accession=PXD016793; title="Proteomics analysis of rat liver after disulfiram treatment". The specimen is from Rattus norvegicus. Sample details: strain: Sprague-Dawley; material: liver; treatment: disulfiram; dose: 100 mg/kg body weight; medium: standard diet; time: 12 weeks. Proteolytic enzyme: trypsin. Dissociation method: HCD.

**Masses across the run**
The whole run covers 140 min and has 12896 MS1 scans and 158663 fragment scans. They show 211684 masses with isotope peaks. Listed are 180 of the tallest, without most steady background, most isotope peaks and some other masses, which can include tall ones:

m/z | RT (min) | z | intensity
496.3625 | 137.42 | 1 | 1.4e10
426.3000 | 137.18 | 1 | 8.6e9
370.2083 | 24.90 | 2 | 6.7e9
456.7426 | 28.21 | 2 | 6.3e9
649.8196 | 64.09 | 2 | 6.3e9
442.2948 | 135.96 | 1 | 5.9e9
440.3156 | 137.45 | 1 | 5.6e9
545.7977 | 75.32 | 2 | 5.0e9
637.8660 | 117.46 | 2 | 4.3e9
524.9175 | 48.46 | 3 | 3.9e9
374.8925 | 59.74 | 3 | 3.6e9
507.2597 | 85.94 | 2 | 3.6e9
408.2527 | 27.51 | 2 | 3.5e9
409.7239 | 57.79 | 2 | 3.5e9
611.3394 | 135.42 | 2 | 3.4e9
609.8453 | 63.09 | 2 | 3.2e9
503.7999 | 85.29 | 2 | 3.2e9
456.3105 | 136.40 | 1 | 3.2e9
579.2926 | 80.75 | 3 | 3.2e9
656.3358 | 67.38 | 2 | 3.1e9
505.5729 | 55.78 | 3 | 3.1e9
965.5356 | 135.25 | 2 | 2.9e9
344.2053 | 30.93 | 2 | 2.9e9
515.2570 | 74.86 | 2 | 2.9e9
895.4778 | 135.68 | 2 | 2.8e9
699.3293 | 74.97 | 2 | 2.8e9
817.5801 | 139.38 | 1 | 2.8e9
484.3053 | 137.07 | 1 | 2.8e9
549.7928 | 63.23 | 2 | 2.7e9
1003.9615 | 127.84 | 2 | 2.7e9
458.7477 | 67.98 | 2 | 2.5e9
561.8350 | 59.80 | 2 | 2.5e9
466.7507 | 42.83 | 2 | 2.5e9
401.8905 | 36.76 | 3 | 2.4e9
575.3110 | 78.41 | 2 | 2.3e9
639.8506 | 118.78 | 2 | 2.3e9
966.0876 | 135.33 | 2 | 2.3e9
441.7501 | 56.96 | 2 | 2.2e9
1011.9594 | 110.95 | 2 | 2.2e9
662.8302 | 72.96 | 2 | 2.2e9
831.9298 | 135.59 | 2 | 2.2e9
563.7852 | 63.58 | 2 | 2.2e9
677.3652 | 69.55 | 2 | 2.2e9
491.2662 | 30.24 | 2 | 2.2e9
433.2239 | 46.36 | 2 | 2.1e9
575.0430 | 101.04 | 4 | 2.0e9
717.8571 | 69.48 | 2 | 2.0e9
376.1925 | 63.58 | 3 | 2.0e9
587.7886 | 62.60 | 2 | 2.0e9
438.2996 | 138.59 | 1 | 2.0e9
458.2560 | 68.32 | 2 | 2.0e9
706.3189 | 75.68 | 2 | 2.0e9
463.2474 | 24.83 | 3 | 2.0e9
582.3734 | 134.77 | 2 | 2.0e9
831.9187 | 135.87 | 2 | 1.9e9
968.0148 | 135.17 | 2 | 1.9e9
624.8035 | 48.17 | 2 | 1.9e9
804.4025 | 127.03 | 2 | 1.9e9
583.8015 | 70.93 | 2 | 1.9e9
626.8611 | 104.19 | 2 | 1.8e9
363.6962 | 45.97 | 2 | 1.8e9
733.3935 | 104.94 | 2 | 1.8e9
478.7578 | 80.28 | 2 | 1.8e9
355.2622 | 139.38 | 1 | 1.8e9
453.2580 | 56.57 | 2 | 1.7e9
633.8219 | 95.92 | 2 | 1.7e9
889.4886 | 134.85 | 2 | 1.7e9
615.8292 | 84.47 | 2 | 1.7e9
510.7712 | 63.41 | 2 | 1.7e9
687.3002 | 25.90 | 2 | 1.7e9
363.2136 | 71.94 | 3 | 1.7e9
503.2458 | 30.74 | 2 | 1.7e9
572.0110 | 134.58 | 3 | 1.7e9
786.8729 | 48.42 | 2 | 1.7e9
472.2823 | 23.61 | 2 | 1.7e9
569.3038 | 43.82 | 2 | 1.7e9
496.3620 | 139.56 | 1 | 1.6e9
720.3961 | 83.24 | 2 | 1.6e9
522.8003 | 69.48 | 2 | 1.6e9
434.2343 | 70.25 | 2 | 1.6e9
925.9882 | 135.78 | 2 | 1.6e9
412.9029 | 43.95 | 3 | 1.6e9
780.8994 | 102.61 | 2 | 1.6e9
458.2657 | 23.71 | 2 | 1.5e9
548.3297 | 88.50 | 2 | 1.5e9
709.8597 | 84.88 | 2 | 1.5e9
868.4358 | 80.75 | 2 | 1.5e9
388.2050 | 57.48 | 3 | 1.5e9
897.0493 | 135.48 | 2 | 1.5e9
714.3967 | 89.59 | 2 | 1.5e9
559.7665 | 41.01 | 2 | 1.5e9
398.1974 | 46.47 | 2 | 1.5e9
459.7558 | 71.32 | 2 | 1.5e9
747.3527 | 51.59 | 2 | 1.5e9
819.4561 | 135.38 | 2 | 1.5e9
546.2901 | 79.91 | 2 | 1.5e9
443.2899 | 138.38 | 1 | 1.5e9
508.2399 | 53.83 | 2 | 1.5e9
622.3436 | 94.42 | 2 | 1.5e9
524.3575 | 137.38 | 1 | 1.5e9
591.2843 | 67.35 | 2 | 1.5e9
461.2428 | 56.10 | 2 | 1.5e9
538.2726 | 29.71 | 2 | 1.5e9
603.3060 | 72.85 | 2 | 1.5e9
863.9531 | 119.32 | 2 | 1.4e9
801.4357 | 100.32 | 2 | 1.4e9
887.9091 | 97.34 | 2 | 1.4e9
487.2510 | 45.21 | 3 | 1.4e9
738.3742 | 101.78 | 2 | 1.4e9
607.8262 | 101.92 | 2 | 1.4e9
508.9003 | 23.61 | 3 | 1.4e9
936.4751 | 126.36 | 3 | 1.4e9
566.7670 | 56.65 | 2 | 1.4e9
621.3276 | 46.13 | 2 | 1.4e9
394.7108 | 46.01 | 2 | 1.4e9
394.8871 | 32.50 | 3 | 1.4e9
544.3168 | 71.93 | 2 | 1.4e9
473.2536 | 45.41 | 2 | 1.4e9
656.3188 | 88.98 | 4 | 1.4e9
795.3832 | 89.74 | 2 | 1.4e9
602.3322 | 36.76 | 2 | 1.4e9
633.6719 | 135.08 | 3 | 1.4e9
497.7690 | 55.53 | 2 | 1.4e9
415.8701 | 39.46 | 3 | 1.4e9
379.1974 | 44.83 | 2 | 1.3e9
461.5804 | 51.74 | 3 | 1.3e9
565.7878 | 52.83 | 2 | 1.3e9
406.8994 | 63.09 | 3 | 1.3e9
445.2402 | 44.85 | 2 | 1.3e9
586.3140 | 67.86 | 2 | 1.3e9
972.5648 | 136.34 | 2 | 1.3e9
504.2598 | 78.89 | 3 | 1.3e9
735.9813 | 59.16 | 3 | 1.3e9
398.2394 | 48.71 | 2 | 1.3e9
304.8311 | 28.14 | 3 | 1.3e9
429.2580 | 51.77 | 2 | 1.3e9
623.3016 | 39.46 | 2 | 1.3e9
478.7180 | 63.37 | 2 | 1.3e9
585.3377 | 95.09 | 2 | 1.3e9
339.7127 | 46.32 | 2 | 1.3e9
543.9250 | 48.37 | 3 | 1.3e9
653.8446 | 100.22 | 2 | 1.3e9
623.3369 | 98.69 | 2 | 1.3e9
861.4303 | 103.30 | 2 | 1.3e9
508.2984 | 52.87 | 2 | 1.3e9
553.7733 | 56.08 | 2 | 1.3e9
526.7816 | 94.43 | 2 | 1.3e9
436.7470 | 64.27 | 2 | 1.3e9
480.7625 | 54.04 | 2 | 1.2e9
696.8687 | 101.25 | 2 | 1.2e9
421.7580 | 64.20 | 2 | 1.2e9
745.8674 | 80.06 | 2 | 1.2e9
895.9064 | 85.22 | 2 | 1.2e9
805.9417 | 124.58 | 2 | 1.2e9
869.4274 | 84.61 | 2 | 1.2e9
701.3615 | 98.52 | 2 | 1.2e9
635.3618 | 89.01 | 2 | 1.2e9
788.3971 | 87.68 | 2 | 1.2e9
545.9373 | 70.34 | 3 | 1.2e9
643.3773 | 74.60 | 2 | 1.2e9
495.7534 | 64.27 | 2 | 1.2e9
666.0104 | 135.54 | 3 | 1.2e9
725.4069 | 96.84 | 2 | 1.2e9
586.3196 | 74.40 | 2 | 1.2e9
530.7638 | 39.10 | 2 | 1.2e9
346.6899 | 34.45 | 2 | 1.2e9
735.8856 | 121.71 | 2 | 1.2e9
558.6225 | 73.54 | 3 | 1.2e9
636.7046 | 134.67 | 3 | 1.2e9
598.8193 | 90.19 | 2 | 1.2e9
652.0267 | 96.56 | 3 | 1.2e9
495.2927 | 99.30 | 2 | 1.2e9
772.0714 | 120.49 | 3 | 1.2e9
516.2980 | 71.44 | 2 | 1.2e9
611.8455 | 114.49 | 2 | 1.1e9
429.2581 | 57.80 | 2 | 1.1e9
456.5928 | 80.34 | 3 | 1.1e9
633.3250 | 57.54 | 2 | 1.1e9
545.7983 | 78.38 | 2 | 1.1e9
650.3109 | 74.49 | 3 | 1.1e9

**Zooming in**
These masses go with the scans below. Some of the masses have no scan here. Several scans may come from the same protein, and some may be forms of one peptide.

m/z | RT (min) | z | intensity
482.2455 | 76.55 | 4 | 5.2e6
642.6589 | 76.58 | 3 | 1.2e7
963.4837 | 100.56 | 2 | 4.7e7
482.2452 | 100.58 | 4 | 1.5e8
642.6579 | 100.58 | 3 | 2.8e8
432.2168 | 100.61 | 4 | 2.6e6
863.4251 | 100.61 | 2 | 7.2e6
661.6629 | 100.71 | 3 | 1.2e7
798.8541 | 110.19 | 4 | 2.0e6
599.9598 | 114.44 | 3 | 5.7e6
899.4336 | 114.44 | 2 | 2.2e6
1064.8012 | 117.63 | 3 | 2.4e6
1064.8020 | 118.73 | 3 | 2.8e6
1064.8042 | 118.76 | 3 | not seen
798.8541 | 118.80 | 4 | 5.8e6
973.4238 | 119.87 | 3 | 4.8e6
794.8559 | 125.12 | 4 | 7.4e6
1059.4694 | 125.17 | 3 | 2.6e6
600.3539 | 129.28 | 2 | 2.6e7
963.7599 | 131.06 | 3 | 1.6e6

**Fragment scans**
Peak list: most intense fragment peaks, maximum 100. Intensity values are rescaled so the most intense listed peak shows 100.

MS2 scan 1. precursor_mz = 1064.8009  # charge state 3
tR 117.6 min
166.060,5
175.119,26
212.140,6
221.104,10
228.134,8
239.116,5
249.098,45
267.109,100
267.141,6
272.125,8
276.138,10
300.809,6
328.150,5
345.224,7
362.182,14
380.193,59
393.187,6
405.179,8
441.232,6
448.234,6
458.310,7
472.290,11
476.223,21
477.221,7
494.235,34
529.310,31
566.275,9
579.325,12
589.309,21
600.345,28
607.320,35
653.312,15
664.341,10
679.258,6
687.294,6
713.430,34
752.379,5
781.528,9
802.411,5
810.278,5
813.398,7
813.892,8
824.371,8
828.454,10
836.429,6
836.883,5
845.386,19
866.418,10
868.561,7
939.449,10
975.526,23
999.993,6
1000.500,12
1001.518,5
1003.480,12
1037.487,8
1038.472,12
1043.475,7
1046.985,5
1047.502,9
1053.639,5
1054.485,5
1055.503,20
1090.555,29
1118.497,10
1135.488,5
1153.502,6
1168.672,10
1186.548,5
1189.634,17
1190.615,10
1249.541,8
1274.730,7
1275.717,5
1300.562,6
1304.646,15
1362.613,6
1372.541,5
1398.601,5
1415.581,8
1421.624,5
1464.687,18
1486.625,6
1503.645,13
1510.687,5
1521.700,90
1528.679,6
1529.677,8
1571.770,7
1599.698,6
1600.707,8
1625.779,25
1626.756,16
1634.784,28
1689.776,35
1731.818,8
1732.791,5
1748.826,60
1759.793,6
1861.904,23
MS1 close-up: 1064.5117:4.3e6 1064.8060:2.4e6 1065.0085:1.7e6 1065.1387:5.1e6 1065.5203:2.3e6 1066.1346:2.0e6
Peak annotations: 175.119 is y1 +R; 566.275 is y4 +PFM[Oxidation]; 653.312 is y5 +S; 752.379 is y6 +V; 866.418 is y7 +N; 1003.480 is y8 +H; 1118.497 is y9 +D; 1249.541 is y10 +M; 1362.613 is y11 +I; 1689.776 is y14 +PTE; 845.386 is y14++; 276.138 is b2 +M[Oxidation]K; 405.179 is b3 +E; 679.258 is b5 +NC[Carbamidomethyl]; 1503.645 is b12; 1600.707 is b13 +P; 589.309 is y5-CH4SO; 1625.779 is y14-CH4SO; 813.398 is y14-CH4SO++; 836.883 is y14-NH3++; 212.140 is b2-CH4SO; 1372.541 is b11-H2O; 1486.625 is b12-NH3; 1043.475 is precursor-CH4SO+++
Possible sequences: {"M[Oxidation]KENC[Carbamidomethyl]MTNYTTIPTEIMDHNVSPFM[Oxidation]R": "confident"}

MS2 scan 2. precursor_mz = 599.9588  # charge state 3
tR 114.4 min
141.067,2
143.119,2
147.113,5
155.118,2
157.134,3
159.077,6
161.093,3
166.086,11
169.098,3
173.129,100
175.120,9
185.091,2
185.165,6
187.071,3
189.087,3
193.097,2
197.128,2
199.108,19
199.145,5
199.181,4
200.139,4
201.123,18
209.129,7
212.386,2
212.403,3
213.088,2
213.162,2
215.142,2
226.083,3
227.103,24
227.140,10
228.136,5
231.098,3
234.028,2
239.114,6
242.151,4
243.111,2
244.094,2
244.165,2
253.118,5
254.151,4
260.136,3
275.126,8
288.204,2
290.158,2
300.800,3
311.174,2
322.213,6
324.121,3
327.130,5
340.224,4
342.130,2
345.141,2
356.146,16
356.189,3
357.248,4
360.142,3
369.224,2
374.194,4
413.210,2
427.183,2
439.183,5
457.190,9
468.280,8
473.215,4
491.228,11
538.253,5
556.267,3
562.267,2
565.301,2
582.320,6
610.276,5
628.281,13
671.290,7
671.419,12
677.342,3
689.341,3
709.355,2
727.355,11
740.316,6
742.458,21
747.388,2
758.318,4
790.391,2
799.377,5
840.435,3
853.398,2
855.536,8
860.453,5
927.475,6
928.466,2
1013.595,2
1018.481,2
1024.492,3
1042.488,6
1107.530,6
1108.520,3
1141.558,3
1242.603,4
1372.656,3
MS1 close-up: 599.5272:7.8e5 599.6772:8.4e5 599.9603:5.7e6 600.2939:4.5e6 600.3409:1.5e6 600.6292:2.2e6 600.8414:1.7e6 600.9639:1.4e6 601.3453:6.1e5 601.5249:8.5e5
Peak annotations: 166.086 is y1 +F; 253.118 is y2 +S; 491.228 is y4 +HT; 628.281 is y5 +H; 727.355 is y6 +V; 840.435 is y7 +I; 927.475 is y8 +S; 1042.488 is y9 +D; 1141.558 is y10 +V; 1242.603 is y11 +T; 799.377 is y14++ +PEE; 201.123 is b2 +SL; 556.267 is b5 +PEE; 473.215 is y4-H2O; 610.276 is y5-H2O; 709.355 is y6-H2O; 1024.492 is y9-H2O; 538.253 is b5-H2O; 853.398 is b8-H2O; 173.129 is a2; 342.130 is internal EET-H2O; 356.146 is internal PEE; 360.142 is internal EET; 374.194 is internal VHH; 457.190 is internal PEET; 671.290 is internal PEETVD
Possible sequences: {"SLPEETVDSIVHHTSF": "confident"}

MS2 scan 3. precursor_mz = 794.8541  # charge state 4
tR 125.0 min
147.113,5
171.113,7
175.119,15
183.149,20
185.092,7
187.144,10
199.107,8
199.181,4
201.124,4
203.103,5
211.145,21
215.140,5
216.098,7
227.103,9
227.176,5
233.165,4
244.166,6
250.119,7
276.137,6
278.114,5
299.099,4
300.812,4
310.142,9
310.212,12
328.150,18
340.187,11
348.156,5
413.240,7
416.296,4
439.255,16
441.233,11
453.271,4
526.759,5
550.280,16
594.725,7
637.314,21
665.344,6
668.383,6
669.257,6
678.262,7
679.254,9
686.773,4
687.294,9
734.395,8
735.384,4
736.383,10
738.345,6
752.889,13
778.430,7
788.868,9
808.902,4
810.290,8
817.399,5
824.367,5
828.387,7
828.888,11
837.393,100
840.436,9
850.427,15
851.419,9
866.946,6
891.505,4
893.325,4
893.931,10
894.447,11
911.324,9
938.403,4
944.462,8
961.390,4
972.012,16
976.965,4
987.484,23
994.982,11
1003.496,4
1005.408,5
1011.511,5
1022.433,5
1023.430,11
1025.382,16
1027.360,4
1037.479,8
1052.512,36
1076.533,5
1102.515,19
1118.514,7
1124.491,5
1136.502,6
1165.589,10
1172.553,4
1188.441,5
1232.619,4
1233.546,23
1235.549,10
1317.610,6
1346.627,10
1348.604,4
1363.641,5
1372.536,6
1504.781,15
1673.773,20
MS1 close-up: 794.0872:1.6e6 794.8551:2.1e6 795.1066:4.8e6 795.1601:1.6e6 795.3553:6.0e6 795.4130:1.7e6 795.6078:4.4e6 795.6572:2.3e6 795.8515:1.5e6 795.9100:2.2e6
Compared with scan 1, the neutral mass is about 15.99 Da lighter. The peaks in common include scan 1's b2, b5 and y1. Moved by the same mass: scan 1's y4 to 550.280, y5 to 637.314, y6 to 736.383, y7 to 850.427, y8 to 987.484.
Peak annotations: 175.119 is y1 +R; 550.280 is y4 +PFM; 637.314 is y5 +S; 736.383 is y6 +V; 850.427 is y7 +N; 987.484 is y8 +H; 1102.515 is y9 +D; 1233.546 is y10 +M; 1346.627 is y11 +I; 738.345 is y12++ +E; 788.868 is y13++ +T; 1673.773 is y14 +P; 837.393 is y14++; 893.931 is y15++ +I; 944.462 is y16++ +T; 994.982 is y17++ +T; 1076.533 is y18++ +Y; 276.137 is b2 +M[Oxidation]K; 679.254 is b5 +ENC[Carbamidomethyl]; 810.290 is b6 +M; 911.324 is b7 +T; 1025.382 is b8 +N; 1188.441 is b9 +Y; 594.725 is b9++; 828.387 is y14-H2O++; 828.888 is y14-NH3++; 893.325 is b7-H2O; 961.390 is b8-CH4SO; 1372.536 is b11-H2O; 686.773 is b11-H2O++; 171.113 is internal PT-CO; 183.149 is internal IP-CO; 185.092 is internal SP; 187.144 is internal TI-CO; 199.107 is internal PT; 203.103 is internal TT; 211.145 is internal IP; 215.140 is internal TI; 216.098 is internal TN; 250.119 is internal NY-CO; 278.114 is internal NY; 310.142 is internal PTE-H2O; 328.150 is internal PTE; 413.240 is internal TTIP; 441.233 is internal IPTE
Possible sequences: {"M[Oxidation]KENC[Carbamidomethyl]MTNYTTIPTEIMDHNVSPFMR": "confident"}

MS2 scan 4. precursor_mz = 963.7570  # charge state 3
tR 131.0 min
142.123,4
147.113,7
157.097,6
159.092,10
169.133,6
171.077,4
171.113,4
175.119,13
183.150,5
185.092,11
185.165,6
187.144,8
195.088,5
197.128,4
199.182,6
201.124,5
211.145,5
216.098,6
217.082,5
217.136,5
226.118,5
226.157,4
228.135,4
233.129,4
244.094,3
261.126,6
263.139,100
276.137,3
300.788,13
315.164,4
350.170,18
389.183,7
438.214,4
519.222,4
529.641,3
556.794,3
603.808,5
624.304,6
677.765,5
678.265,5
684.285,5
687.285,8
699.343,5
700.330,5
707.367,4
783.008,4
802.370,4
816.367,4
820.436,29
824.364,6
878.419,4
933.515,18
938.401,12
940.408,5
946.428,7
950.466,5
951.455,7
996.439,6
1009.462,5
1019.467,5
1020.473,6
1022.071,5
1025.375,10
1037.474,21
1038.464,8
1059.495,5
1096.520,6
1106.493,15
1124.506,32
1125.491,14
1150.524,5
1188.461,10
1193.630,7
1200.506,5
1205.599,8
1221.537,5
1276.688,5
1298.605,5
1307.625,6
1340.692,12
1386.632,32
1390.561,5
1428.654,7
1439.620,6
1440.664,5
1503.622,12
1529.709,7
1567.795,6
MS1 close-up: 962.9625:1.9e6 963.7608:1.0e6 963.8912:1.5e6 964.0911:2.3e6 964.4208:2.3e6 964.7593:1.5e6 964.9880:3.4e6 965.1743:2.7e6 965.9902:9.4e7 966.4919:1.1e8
Relative to scan 3, this peptide measures about 287.14 Da lighter. The peaks in common include scan 3's b2, b8 and b9. Shifted by that mass: that scan's y4 to 263.139 (y2 here), y5 to 350.170 (y3 here), y8 to 700.330 (y6 here), y11 to 1059.495 (y9 here), y14 to 1386.632 (y12 here).
Peak annotations: 263.139 is y2 +PF; 350.170 is y3 +S; 700.330 is y6 +HNV; 1059.495 is y9 +IMD; 1386.632 is y12 +PTE; 276.137 is b2 +M[Oxidation]K; 519.222 is b4 +EN; 1025.375 is b8; 1188.461 is b9 +Y; 1503.622 is b12 +TTI; 1439.620 is b12-CH4SO
Possible sequences: {"M[Oxidation]KENC[Carbamidomethyl]MTNYTTIPTEIMDHNVSPF": "leaning", "MKENC[Carbamidomethyl]M[Oxidation]TNYTTIPTEIMDHNVSPF": "doubtful"}

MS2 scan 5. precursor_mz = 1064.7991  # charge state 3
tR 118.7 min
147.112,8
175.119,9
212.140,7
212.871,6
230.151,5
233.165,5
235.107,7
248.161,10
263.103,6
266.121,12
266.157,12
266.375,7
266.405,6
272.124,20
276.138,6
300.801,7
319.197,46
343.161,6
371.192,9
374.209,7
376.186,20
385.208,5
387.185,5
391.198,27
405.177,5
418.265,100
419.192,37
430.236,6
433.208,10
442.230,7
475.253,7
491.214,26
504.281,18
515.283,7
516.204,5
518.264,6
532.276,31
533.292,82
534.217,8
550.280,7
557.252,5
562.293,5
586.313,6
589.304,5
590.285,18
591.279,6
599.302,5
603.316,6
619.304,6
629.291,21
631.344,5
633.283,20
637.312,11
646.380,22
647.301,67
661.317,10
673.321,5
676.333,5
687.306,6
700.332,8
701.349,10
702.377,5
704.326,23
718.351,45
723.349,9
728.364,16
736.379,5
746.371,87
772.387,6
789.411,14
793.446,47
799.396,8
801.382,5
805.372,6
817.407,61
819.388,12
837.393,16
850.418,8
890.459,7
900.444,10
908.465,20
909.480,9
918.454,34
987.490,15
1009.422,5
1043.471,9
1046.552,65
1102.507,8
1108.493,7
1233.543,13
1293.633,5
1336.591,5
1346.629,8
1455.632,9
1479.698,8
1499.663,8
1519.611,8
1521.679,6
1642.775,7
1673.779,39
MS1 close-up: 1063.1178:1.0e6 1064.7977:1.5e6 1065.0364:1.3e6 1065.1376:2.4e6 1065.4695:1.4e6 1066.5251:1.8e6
The same precursor as scan 1. A modification may sit on another residue here, which would move the fragments between the two sites. Recurring here: that scan's b2, b3 and y1.
Peak annotations: 175.119 is y1 +R; 550.280 is y4 +PFM; 637.312 is y5 +S; 736.379 is y6 +V; 850.418 is y7 +N; 987.490 is y8 +H; 1102.507 is y9 +D; 1233.543 is y10 +M; 1346.629 is y11 +I; 1673.779 is y14 +PTE; 837.393 is y14++; 276.138 is b2 +M[Oxidation]K; 405.177 is b3 +E; 1519.611 is b12; 619.304 is y5-H2O; 212.140 is b2-CH4SO; 1043.471 is precursor-CH4SO+++
Possible sequences: {"M[Oxidation]KENC[Carbamidomethyl]M[Oxidation]TNYTTIPTEIMDHNVSPFMR": "fairly confident"}

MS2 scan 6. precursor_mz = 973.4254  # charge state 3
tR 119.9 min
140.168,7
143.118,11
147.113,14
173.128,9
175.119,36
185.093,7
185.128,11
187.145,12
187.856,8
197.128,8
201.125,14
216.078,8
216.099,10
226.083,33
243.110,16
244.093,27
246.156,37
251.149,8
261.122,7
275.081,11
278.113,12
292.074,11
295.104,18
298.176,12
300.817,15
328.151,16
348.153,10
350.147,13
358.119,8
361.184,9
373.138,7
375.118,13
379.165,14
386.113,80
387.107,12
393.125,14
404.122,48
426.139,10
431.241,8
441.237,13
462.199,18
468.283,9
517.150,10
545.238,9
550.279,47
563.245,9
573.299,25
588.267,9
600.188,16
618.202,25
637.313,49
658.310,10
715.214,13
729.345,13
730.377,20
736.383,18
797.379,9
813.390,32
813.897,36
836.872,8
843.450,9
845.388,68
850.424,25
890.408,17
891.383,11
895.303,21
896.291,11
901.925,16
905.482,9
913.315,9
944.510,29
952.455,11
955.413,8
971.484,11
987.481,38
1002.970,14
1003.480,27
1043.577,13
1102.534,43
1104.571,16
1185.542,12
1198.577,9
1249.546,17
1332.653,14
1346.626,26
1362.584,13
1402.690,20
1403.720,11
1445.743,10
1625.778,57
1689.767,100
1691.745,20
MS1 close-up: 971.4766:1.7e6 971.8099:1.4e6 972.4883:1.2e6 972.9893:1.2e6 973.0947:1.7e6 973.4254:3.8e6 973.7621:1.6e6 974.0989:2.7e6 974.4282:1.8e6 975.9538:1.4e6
Peak annotations: 175.119 is y1 +R; 550.279 is y4 +PFM; 637.313 is y5 +S; 736.383 is y6 +V; 850.424 is y7 +N; 987.481 is y8 +H; 1249.546 is y10 +M[Oxidation]D; 1689.767 is y14; 845.388 is y14++; 901.925 is y15++ +I; 952.455 is y16++ +T; 1002.970 is y17++ +T; 244.093 is b2 +EN; 404.122 is b3 +C[Carbamidomethyl]; 913.315 is b7; 1185.542 is y10-CH4SO; 1625.778 is y14-CH4SO; 813.390 is y14-CH4SO++; 836.872 is y14-NH3++; 226.083 is b2-H2O; 386.113 is b3-H2O; 517.150 is b4-H2O; 618.202 is b5-H2O; 895.303 is b7-H2O; 896.291 is b7-NH3; 216.099 is a2; 185.093 is internal SP; 275.081 is internal NC[Carbamidomethyl]; 278.113 is internal NY; 328.151 is internal PTE; 393.125 is internal C[Carbamidomethyl]MT; 441.237 is internal IPTE; 588.267 is internal PTEIM[Oxidation]; 813.897 is y14-CH4SO++ iso1; 1003.480 is y17++ iso1
Possible sequences: {"ENC[Carbamidomethyl]MTNYTTIPTEIM[Oxidation]DHNVSPFMR as its M+1 isotope": "fairly confident"}

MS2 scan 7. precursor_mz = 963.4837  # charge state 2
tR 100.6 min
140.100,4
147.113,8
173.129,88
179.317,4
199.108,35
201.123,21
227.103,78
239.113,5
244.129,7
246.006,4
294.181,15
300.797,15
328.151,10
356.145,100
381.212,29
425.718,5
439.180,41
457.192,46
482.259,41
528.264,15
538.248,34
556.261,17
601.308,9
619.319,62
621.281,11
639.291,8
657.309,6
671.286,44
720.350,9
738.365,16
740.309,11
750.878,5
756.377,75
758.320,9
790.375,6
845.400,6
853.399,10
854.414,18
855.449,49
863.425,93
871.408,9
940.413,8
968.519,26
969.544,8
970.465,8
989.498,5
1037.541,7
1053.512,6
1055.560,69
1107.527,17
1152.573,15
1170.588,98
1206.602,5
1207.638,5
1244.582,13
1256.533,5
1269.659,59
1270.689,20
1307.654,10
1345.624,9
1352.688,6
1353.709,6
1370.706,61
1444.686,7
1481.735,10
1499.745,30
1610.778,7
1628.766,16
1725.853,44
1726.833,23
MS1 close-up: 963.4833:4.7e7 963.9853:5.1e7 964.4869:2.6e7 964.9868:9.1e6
Compared with scan 2, this peptide measures about 128.10 Da heavier. The peaks in common include scan 2's b2 and b5. Moved by the same mass: that scan's y1 to 294.181 (y2 here), y2 to 381.212 (y3 here), y4 to 619.319 (y5 here), y6 to 855.449 (y7 here), y8 to 1055.560 (y9 here).
Peak annotations: 147.113 is y1 +K; 294.181 is y2 +F; 381.212 is y3 +S; 482.259 is y4 +T; 619.319 is y5 +H; 855.449 is y7 +VH; 1055.560 is y9 +SI; 1269.659 is y11 +VD; 1370.706 is y12 +T; 1499.745 is y13 +E; 1725.853 is y15 +PE; 863.425 is y15++; 201.123 is b2 +SL; 556.261 is b5 +PEE; 657.309 is b6 +T; 756.377 is b7 +V; 871.408 is b8 +D; 1170.588 is b11 +SIV; 1307.654 is b12 +H; 601.308 is y5-H2O; 1037.541 is y9-H2O; 1352.688 is y12-H2O; 1481.735 is y13-H2O; 1610.778 is y14-H2O; 854.414 is y15-H2O++; 538.248 is b5-H2O; 639.291 is b6-H2O; 738.365 is b7-H2O; 853.399 is b8-H2O; 1053.512 is b10-H2O; 1152.573 is b11-H2O; 173.129 is a2; 528.264 is a5; 199.108 is internal PE-CO; 227.103 is internal PE; 239.113 is internal HT; 356.145 is internal PEE; 457.192 is internal PEET; 671.286 is internal PEETVD
Possible sequences: {"SLPEETVDSIVHHTSFK": "confident"}

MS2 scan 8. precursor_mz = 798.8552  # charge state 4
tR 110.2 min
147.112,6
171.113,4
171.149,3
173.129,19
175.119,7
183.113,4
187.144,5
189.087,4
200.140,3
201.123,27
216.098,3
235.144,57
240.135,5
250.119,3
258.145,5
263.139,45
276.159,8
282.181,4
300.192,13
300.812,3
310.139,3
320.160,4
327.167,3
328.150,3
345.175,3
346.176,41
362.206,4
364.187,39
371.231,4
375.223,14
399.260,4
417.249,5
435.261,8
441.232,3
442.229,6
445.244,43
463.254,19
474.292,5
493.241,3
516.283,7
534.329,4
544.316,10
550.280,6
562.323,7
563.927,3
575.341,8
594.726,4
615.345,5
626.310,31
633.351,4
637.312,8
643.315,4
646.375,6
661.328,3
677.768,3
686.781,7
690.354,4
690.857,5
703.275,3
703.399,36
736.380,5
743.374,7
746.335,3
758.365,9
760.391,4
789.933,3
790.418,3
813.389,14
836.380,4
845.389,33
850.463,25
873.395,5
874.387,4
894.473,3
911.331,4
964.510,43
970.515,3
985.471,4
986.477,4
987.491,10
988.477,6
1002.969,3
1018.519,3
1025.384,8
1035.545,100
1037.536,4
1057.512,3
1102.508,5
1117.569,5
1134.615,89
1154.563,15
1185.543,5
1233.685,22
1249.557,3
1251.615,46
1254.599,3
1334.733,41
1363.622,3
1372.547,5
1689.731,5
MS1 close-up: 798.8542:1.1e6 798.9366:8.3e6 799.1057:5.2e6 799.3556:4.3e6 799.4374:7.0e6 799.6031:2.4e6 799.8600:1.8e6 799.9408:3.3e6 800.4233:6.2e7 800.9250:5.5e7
Same neutral mass as scan 5, at another charge, but 9 min earlier. A modification may sit on another residue here, which would move the fragments between the two sites. Recurring here: that scan's y1, y4, y5, y6 and y9.
Peak annotations: 175.119 is y1 +R; 550.280 is y4 +PFM; 637.312 is y5 +S; 736.380 is y6 +V; 1102.508 is y9 +DHN; 746.335 is y12++ +EIM[Oxidation]; 845.389 is y14++ +PT; 563.927 is y14+++; 1025.384 is b8; 594.726 is b9++ +Y; 1185.543 is y10-CH4SO; 813.389 is y14-CH4SO++; 836.380 is y14-H2O++
Possible sequences: {"MKENC[Carbamidomethyl]M[Oxidation]TNYTTIPTEIM[Oxidation]DHNVSPFMR": "leaning", "M[Oxidation]KENC[Carbamidomethyl]MTNYTTIPTEIM[Oxidation]DHNVSPFMR": "doubtful"}
Probable second peptide in the scan: YVTVVANFGATVVEK/2 at m/z 798.94, with 147.112 is y1; 263.139 is b2; 364.187 is b3; 375.223 is y3; 463.254 is b4; 474.292 is y4; 562.323 is b5; 575.341 is y5; 646.375 is y6; 703.399 is y7; 850.463 is y8; 894.473 is b8; 964.510 is y9; 1035.545 is y10; 1134.615 is y11; 1233.685 is y12; 1334.733 is y13

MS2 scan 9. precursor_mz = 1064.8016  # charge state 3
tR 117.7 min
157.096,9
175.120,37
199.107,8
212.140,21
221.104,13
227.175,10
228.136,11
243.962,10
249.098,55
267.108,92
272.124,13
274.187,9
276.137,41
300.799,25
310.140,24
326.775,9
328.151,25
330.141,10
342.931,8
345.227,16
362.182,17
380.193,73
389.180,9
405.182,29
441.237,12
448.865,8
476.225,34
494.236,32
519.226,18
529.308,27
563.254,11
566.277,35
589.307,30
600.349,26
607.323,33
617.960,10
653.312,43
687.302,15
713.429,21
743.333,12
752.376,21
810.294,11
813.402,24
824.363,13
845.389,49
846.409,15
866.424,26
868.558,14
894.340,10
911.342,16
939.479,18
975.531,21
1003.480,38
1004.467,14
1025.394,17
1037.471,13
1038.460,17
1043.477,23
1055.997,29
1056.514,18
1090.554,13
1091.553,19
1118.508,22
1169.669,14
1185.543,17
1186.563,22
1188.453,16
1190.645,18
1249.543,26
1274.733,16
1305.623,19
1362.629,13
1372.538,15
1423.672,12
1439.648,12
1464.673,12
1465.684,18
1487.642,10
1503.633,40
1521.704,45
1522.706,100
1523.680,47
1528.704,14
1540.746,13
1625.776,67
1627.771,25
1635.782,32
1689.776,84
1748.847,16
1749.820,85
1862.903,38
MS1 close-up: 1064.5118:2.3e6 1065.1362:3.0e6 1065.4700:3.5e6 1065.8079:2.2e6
The same precursor as scan 1 and at about the same time. Recurring here: scan 1's y6, y7, y8, y9, y10, y11, y14 and y14++.
Peak annotations: 175.120 is y1 +R; 566.277 is y4 +PFM[Oxidation]; 653.312 is y5 +S; 752.376 is y6 +V; 866.424 is y7 +N; 1003.480 is y8 +H; 1118.508 is y9 +D; 1249.543 is y10 +M; 1362.629 is y11 +I; 1689.776 is y14 +PTE; 845.389 is y14++; 276.137 is b2 +M[Oxidation]K; 405.182 is b3 +E; 519.226 is b4 +N; 810.294 is b6 +C[Carbamidomethyl]M; 911.342 is b7 +T; 1025.394 is b8 +N; 1188.453 is b9 +Y; 1503.633 is b12 +TTI; 589.307 is y5-CH4SO; 939.479 is y8-CH4SO; 1185.543 is y10-CH4SO; 1625.776 is y14-CH4SO; 212.140 is b2-CH4SO; 1372.538 is b11-H2O; 1043.477 is precursor-CH4SO+++; 310.140 is internal PTE-H2O; 328.151 is internal PTE; 441.237 is internal IPTE; 687.302 is internal PTEIMD
Possible sequences: {"M[Oxidation]KENC[Carbamidomethyl]MTNYTTIPTEIMDHNVSPFM[Oxidation]R": "confident"}

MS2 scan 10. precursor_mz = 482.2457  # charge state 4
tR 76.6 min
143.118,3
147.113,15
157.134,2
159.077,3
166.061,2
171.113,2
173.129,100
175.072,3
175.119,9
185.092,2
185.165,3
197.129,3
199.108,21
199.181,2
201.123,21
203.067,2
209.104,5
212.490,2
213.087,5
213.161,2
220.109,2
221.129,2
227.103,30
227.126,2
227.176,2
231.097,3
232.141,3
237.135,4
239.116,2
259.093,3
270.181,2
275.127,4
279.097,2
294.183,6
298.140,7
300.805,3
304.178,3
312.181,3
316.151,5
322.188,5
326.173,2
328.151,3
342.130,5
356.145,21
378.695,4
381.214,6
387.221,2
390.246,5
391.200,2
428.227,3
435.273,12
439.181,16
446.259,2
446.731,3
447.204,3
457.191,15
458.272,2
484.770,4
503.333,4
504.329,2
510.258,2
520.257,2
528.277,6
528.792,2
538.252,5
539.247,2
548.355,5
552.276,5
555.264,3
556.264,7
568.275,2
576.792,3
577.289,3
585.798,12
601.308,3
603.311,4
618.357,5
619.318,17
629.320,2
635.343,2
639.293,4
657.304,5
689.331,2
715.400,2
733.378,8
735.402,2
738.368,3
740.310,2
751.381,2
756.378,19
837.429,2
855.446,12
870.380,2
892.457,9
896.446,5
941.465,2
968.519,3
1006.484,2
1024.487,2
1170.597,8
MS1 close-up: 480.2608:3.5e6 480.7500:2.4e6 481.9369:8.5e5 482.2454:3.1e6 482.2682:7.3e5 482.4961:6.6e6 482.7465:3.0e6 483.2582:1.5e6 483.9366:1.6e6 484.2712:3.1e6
The same neutral mass as scan 7, in a different charge state, but 24 min earlier. The peaks in common include that scan's b6, b7, b11, y1, y2, y3, y5 and y7.
Peak annotations: 147.113 is y1 +K; 294.183 is y2 +F; 381.214 is y3 +S; 619.318 is y5 +HT; 378.695 is y6++ +H; 855.446 is y7 +V; 428.227 is y7++; 968.519 is y8 +I; 484.770 is y8++; 528.277 is y9++ +S; 585.798 is y10++ +D; 635.343 is y11++ +V; 201.123 is b2 +SL; 556.264 is b5 +PEE; 657.304 is b6 +T; 756.378 is b7 +V; 1170.597 is b11; 601.308 is y5-H2O; 837.429 is y7-H2O; 576.792 is y10-H2O++; 577.289 is y10-NH3++; 538.252 is b5-H2O; 639.293 is b6-H2O; 738.368 is b7-H2O; 173.129 is a2; 270.181 is a3; 175.072 is internal DS-CO; 185.165 is internal IV-CO; 199.108 is internal PE-CO; 203.067 is internal DS; 213.087 is internal ET-H2O; 213.161 is internal IV; 227.103 is internal PE; 231.097 is internal ET; 237.135 is internal VH; 239.116 is internal HT; 259.093 is internal EE; 275.127 is internal HH; 298.140 is internal TVD-H2O; 316.151 is internal TVD; 356.145 is internal PEE; 457.191 is internal PEET
Possible sequences: {"SLPEETVDSIVHHTSFK": "confident"}

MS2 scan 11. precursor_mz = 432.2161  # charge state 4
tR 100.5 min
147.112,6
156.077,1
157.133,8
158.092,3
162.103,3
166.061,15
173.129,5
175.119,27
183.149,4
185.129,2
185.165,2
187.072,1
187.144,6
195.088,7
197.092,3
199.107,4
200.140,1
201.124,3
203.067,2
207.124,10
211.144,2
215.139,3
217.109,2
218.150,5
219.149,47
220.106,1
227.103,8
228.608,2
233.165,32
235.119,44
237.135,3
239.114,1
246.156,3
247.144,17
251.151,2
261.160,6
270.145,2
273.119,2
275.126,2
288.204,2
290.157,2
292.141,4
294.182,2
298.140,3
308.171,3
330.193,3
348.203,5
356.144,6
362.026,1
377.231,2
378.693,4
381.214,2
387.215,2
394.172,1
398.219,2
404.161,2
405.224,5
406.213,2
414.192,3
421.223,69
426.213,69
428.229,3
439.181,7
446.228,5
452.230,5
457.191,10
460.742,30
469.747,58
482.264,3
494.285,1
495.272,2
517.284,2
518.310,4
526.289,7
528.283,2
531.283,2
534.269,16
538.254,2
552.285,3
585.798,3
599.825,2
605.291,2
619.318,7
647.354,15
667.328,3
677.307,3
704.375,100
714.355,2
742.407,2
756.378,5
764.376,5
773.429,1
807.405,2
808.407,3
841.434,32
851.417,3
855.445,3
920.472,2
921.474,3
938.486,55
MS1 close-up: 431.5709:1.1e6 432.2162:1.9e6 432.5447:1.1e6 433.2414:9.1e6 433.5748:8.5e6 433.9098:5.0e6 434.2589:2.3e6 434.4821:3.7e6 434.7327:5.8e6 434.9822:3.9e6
Relative to scan 7, this peptide measures about 200.12 Da lighter. The peaks in common include scan 7's y1, y2, y3, y4, y5 and y7. Shifted by that mass: scan 7's b5 to 356.144 (b3 here), b6 to 457.191 (b4 here).
Peak annotations: 147.112 is y1 +K; 294.182 is y2 +F; 381.214 is y3 +S; 482.264 is y4 +T; 619.318 is y5 +H; 756.378 is y6 +H; 378.693 is y6++; 855.445 is y7 +V; 428.229 is y7++; 528.283 is y9++ +SI; 585.798 is y10++ +D; 227.103 is b2 +PE; 356.144 is b3 +E; 457.191 is b4 +T; 439.181 is b4-H2O; 538.254 is b5-H2O; 199.107 is a2
Possible sequences: {"PEETVDSIVHHTSFK": "fairly confident"}

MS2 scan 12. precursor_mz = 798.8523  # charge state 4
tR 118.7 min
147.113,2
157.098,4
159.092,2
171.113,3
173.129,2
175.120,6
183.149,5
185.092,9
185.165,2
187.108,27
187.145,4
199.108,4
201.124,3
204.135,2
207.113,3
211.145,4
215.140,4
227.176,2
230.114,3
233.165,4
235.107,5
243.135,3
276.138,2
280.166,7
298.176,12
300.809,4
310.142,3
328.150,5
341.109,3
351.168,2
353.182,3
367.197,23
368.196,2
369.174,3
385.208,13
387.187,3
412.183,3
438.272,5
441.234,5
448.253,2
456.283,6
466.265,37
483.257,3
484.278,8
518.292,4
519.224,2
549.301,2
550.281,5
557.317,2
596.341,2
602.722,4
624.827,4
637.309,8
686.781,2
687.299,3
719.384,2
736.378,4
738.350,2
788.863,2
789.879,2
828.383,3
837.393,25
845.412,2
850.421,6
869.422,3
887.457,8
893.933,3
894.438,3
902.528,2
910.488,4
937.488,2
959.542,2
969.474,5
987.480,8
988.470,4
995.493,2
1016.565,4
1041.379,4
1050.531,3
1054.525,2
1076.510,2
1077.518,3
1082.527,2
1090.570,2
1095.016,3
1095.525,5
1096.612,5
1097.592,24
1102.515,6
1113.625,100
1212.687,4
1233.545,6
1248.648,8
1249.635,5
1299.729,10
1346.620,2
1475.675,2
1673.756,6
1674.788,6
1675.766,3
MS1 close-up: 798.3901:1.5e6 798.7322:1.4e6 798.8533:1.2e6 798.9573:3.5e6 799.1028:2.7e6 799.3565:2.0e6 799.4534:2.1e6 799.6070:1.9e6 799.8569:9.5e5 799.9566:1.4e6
The same neutral mass as scan 9, in a different charge state. A modification may sit on another residue here, which would move the fragments between the two sites. Shared peaks include that scan's b2, b4 and y1.
Peak annotations: 175.120 is y1 +R; 550.281 is y4 +PFM; 637.309 is y5 +S; 736.378 is y6 +V; 850.421 is y7 +N; 987.480 is y8 +H; 1102.515 is y9 +D; 1233.545 is y10 +M; 1346.620 is y11 +I; 1475.675 is y12 +E; 738.350 is y12++; 788.863 is y13++ +T; 1673.756 is y14 +P; 837.393 is y14++; 893.933 is y15++ +I; 1076.510 is y18++ +YTT; 276.138 is b2 +M[Oxidation]K; 519.224 is b4 +EN; 1041.379 is b8; 602.722 is b9++ +Y; 969.474 is y8-H2O; 828.383 is y14-H2O++; 894.438 is y15++ iso1
Possible sequences: {"M[Oxidation]KENC[Carbamidomethyl]M[Oxidation]TNYTTIPTEIMDHNVSPFMR": "confident"}

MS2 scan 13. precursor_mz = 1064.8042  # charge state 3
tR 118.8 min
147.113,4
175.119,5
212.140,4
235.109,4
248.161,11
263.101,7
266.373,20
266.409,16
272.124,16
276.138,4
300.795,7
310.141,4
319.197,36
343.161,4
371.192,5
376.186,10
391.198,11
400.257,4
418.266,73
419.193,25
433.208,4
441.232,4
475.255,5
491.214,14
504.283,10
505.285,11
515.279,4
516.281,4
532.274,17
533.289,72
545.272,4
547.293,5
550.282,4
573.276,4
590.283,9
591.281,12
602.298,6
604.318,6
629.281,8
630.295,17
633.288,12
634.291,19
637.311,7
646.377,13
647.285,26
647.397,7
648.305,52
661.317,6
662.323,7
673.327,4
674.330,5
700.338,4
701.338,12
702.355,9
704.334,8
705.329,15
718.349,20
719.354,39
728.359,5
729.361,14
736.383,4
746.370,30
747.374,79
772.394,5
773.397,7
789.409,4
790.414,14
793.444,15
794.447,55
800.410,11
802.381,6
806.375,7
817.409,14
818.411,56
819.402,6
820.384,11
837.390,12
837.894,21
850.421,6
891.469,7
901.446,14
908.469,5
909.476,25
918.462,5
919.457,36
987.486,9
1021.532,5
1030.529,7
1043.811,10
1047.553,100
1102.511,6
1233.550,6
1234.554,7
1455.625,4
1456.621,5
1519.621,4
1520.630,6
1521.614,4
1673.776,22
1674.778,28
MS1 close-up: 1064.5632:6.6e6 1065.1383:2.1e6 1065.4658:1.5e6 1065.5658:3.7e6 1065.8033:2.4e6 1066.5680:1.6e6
Same neutral mass as scan 12, in a different charge state and at about the same time. The peaks in common include scan 12's y5, y6, y7, y8, y9, y10, y14 and y14++.
Peak annotations: 175.119 is y1 +R; 550.282 is y4 +PFM; 637.311 is y5 +S; 736.383 is y6 +V; 850.421 is y7 +N; 987.486 is y8 +H; 1102.511 is y9 +D; 1233.550 is y10 +M; 1673.776 is y14; 837.390 is y14++; 276.138 is b2 +M[Oxidation]K; 1519.621 is b12; 532.274 is y4-H2O; 719.354 is y6-NH3; 212.140 is b2-CH4SO; 1455.625 is b12-CH4SO; 837.894 is y14++ iso1; 1234.554 is y10 iso1; 1456.621 is b12-CH4SO iso1; 1520.630 is b12 iso1; 1674.778 is y14 iso1
Possible sequences: {"M[Oxidation]KENC[Carbamidomethyl]M[Oxidation]TNYTTIPTEIMDHNVSPFMR": "fairly confident"}

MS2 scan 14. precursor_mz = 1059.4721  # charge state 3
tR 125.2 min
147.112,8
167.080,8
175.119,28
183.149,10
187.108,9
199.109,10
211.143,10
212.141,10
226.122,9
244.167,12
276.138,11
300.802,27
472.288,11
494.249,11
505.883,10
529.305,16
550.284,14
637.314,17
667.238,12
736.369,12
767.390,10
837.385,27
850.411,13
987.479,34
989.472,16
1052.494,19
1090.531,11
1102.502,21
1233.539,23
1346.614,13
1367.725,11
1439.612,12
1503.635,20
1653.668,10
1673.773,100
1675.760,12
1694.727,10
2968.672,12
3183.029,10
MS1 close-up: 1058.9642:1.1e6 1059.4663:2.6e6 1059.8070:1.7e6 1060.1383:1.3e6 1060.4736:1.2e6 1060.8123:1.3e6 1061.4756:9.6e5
Same neutral mass as scan 3, in a different charge state and at about the same time. The peaks in common include scan 3's y6, y7, y8, y9, y10, y11, y14 and y14++.
Peak annotations: 175.119 is y1 +R; 550.284 is y4 +PFM; 637.314 is y5 +S; 736.369 is y6 +V; 850.411 is y7 +N; 987.479 is y8 +H; 494.249 is y8++; 1102.502 is y9 +D; 1233.539 is y10 +M; 1346.614 is y11 +I; 1673.773 is y14 +PTE; 837.385 is y14++; 276.138 is b2 +M[Oxidation]K; 1503.635 is b12; 212.141 is b2-CH4SO; 183.149 is internal IP-CO; 187.108 is internal VS; 199.109 is internal PT; 211.143 is internal IP
Possible sequences: {"M[Oxidation]KENC[Carbamidomethyl]MTNYTTIPTEIMDHNVSPFMR": "leaning", "MKENC[Carbamidomethyl]M[Oxidation]TNYTTIPTEIMDHNVSPFMR": "doubtful"}

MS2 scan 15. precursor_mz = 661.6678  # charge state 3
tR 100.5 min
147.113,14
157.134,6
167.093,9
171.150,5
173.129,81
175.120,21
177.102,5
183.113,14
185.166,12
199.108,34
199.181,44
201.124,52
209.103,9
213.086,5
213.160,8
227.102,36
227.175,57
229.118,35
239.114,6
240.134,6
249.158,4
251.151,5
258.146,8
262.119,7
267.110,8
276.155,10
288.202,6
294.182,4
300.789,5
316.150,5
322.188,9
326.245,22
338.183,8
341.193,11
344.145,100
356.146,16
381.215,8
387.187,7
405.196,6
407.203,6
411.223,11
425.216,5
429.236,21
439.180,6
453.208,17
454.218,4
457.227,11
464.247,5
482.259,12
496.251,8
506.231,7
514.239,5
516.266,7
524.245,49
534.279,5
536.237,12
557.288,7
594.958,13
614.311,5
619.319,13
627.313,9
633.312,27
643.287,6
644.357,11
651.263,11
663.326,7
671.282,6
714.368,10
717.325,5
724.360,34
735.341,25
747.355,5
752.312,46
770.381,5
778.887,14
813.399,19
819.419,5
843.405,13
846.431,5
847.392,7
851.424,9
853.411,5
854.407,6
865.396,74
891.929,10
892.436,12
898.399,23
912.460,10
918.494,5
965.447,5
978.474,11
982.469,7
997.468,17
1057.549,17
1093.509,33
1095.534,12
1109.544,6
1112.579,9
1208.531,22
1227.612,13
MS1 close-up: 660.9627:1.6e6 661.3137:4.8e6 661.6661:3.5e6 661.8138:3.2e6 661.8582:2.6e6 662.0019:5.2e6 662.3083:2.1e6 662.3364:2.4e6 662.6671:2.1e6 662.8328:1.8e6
Compared with scan 10, this peptide measures about 57.03 Da heavier. Shared peaks include that scan's b2, y1, y2, y3 and y5. Moved by the same mass, divided by the ion's charge: that scan's y6++ to 407.203, y7 to 912.460, y10++ to 614.311.
Peak annotations: 147.113 is y1 +K; 294.182 is y2 +F; 381.215 is y3 +S; 482.259 is y4 +T; 619.319 is y5 +H; 813.399 is y6 +H[Carbamidomethyl]; 407.203 is y6++; 912.460 is y7 +V; 1112.579 is y9 +SI; 1227.612 is y10 +D; 614.311 is y10++; 714.368 is y12++ +TV; 778.887 is y13++ +E; 843.405 is y14++ +E; 891.929 is y15++ +P; 594.958 is y15+++; 201.124 is b2 +SL; 464.247 is y4-H2O; 770.381 is y13-NH3++; 183.113 is b2-H2O; 173.129 is a2; 316.150 is internal TVD; 356.146 is internal PEE; 671.282 is internal PEETVD; 892.436 is y15++ iso1
Possible sequences: {"SLPEETVDSIVH[Carbamidomethyl]HTSFK": "fairly confident"}

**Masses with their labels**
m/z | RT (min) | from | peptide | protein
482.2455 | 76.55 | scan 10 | SLPEETVDSIVHHTSFK | Sult1a1
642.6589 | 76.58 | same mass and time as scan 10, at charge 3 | SLPEETVDSIVHHTSFK | Sult1a1
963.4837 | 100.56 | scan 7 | SLPEETVDSIVHHTSFK | Sult1a1
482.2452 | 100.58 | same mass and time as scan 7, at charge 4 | SLPEETVDSIVHHTSFK | Sult1a1
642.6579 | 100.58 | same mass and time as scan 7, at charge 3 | SLPEETVDSIVHHTSFK | Sult1a1
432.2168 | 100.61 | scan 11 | PEETVDSIVHHTSFK | Sult1a1
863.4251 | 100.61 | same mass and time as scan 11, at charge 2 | PEETVDSIVHHTSFK | Sult1a1
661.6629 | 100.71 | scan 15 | SLPEETVDSIVH[Carbamidomethyl]HTSFK | Sult1a1
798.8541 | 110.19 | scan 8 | MKENC[Carbamidomethyl]M[Oxidation]TNYTTIPTEIM[Oxidation]DHNVSPFMR (site uncertain) | Sult1a1
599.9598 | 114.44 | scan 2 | SLPEETVDSIVHHTSF | Sult1a1
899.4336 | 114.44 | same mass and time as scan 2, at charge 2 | SLPEETVDSIVHHTSF | Sult1a1
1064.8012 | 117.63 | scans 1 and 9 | M[Oxidation]KENC[Carbamidomethyl]MTNYTTIPTEIMDHNVSPFM[Oxidation]R | Sult1a1
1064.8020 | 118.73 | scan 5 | M[Oxidation]KENC[Carbamidomethyl]M[Oxidation]TNYTTIPTEIMDHNVSPFMR | Sult1a1
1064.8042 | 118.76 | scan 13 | M[Oxidation]KENC[Carbamidomethyl]M[Oxidation]TNYTTIPTEIMDHNVSPFMR | Sult1a1
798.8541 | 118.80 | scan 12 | M[Oxidation]KENC[Carbamidomethyl]M[Oxidation]TNYTTIPTEIMDHNVSPFMR | Sult1a1
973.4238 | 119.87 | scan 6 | ENC[Carbamidomethyl]MTNYTTIPTEIM[Oxidation]DHNVSPFMR as its M+1 isotope | Sult1a1
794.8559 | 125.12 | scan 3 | M[Oxidation]KENC[Carbamidomethyl]MTNYTTIPTEIMDHNVSPFMR | Sult1a1
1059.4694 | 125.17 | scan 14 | M[Oxidation]KENC[Carbamidomethyl]MTNYTTIPTEIMDHNVSPFMR (site uncertain) | Sult1a1
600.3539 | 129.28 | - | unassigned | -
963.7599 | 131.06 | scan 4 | M[Oxidation]KENC[Carbamidomethyl]MTNYTTIPTEIMDHNVSPF (site uncertain) | Sult1a1

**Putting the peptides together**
- Scans 1, 2, 3, 4, 5, 6, 7, 8, 9, 10, 11, 12, 13, 14 and 15: 6 peptides of Sulfotransferase 1A1 (Sult1a1, P17988). These scans cover residues 210-226 and 228-253 of its 291 residues.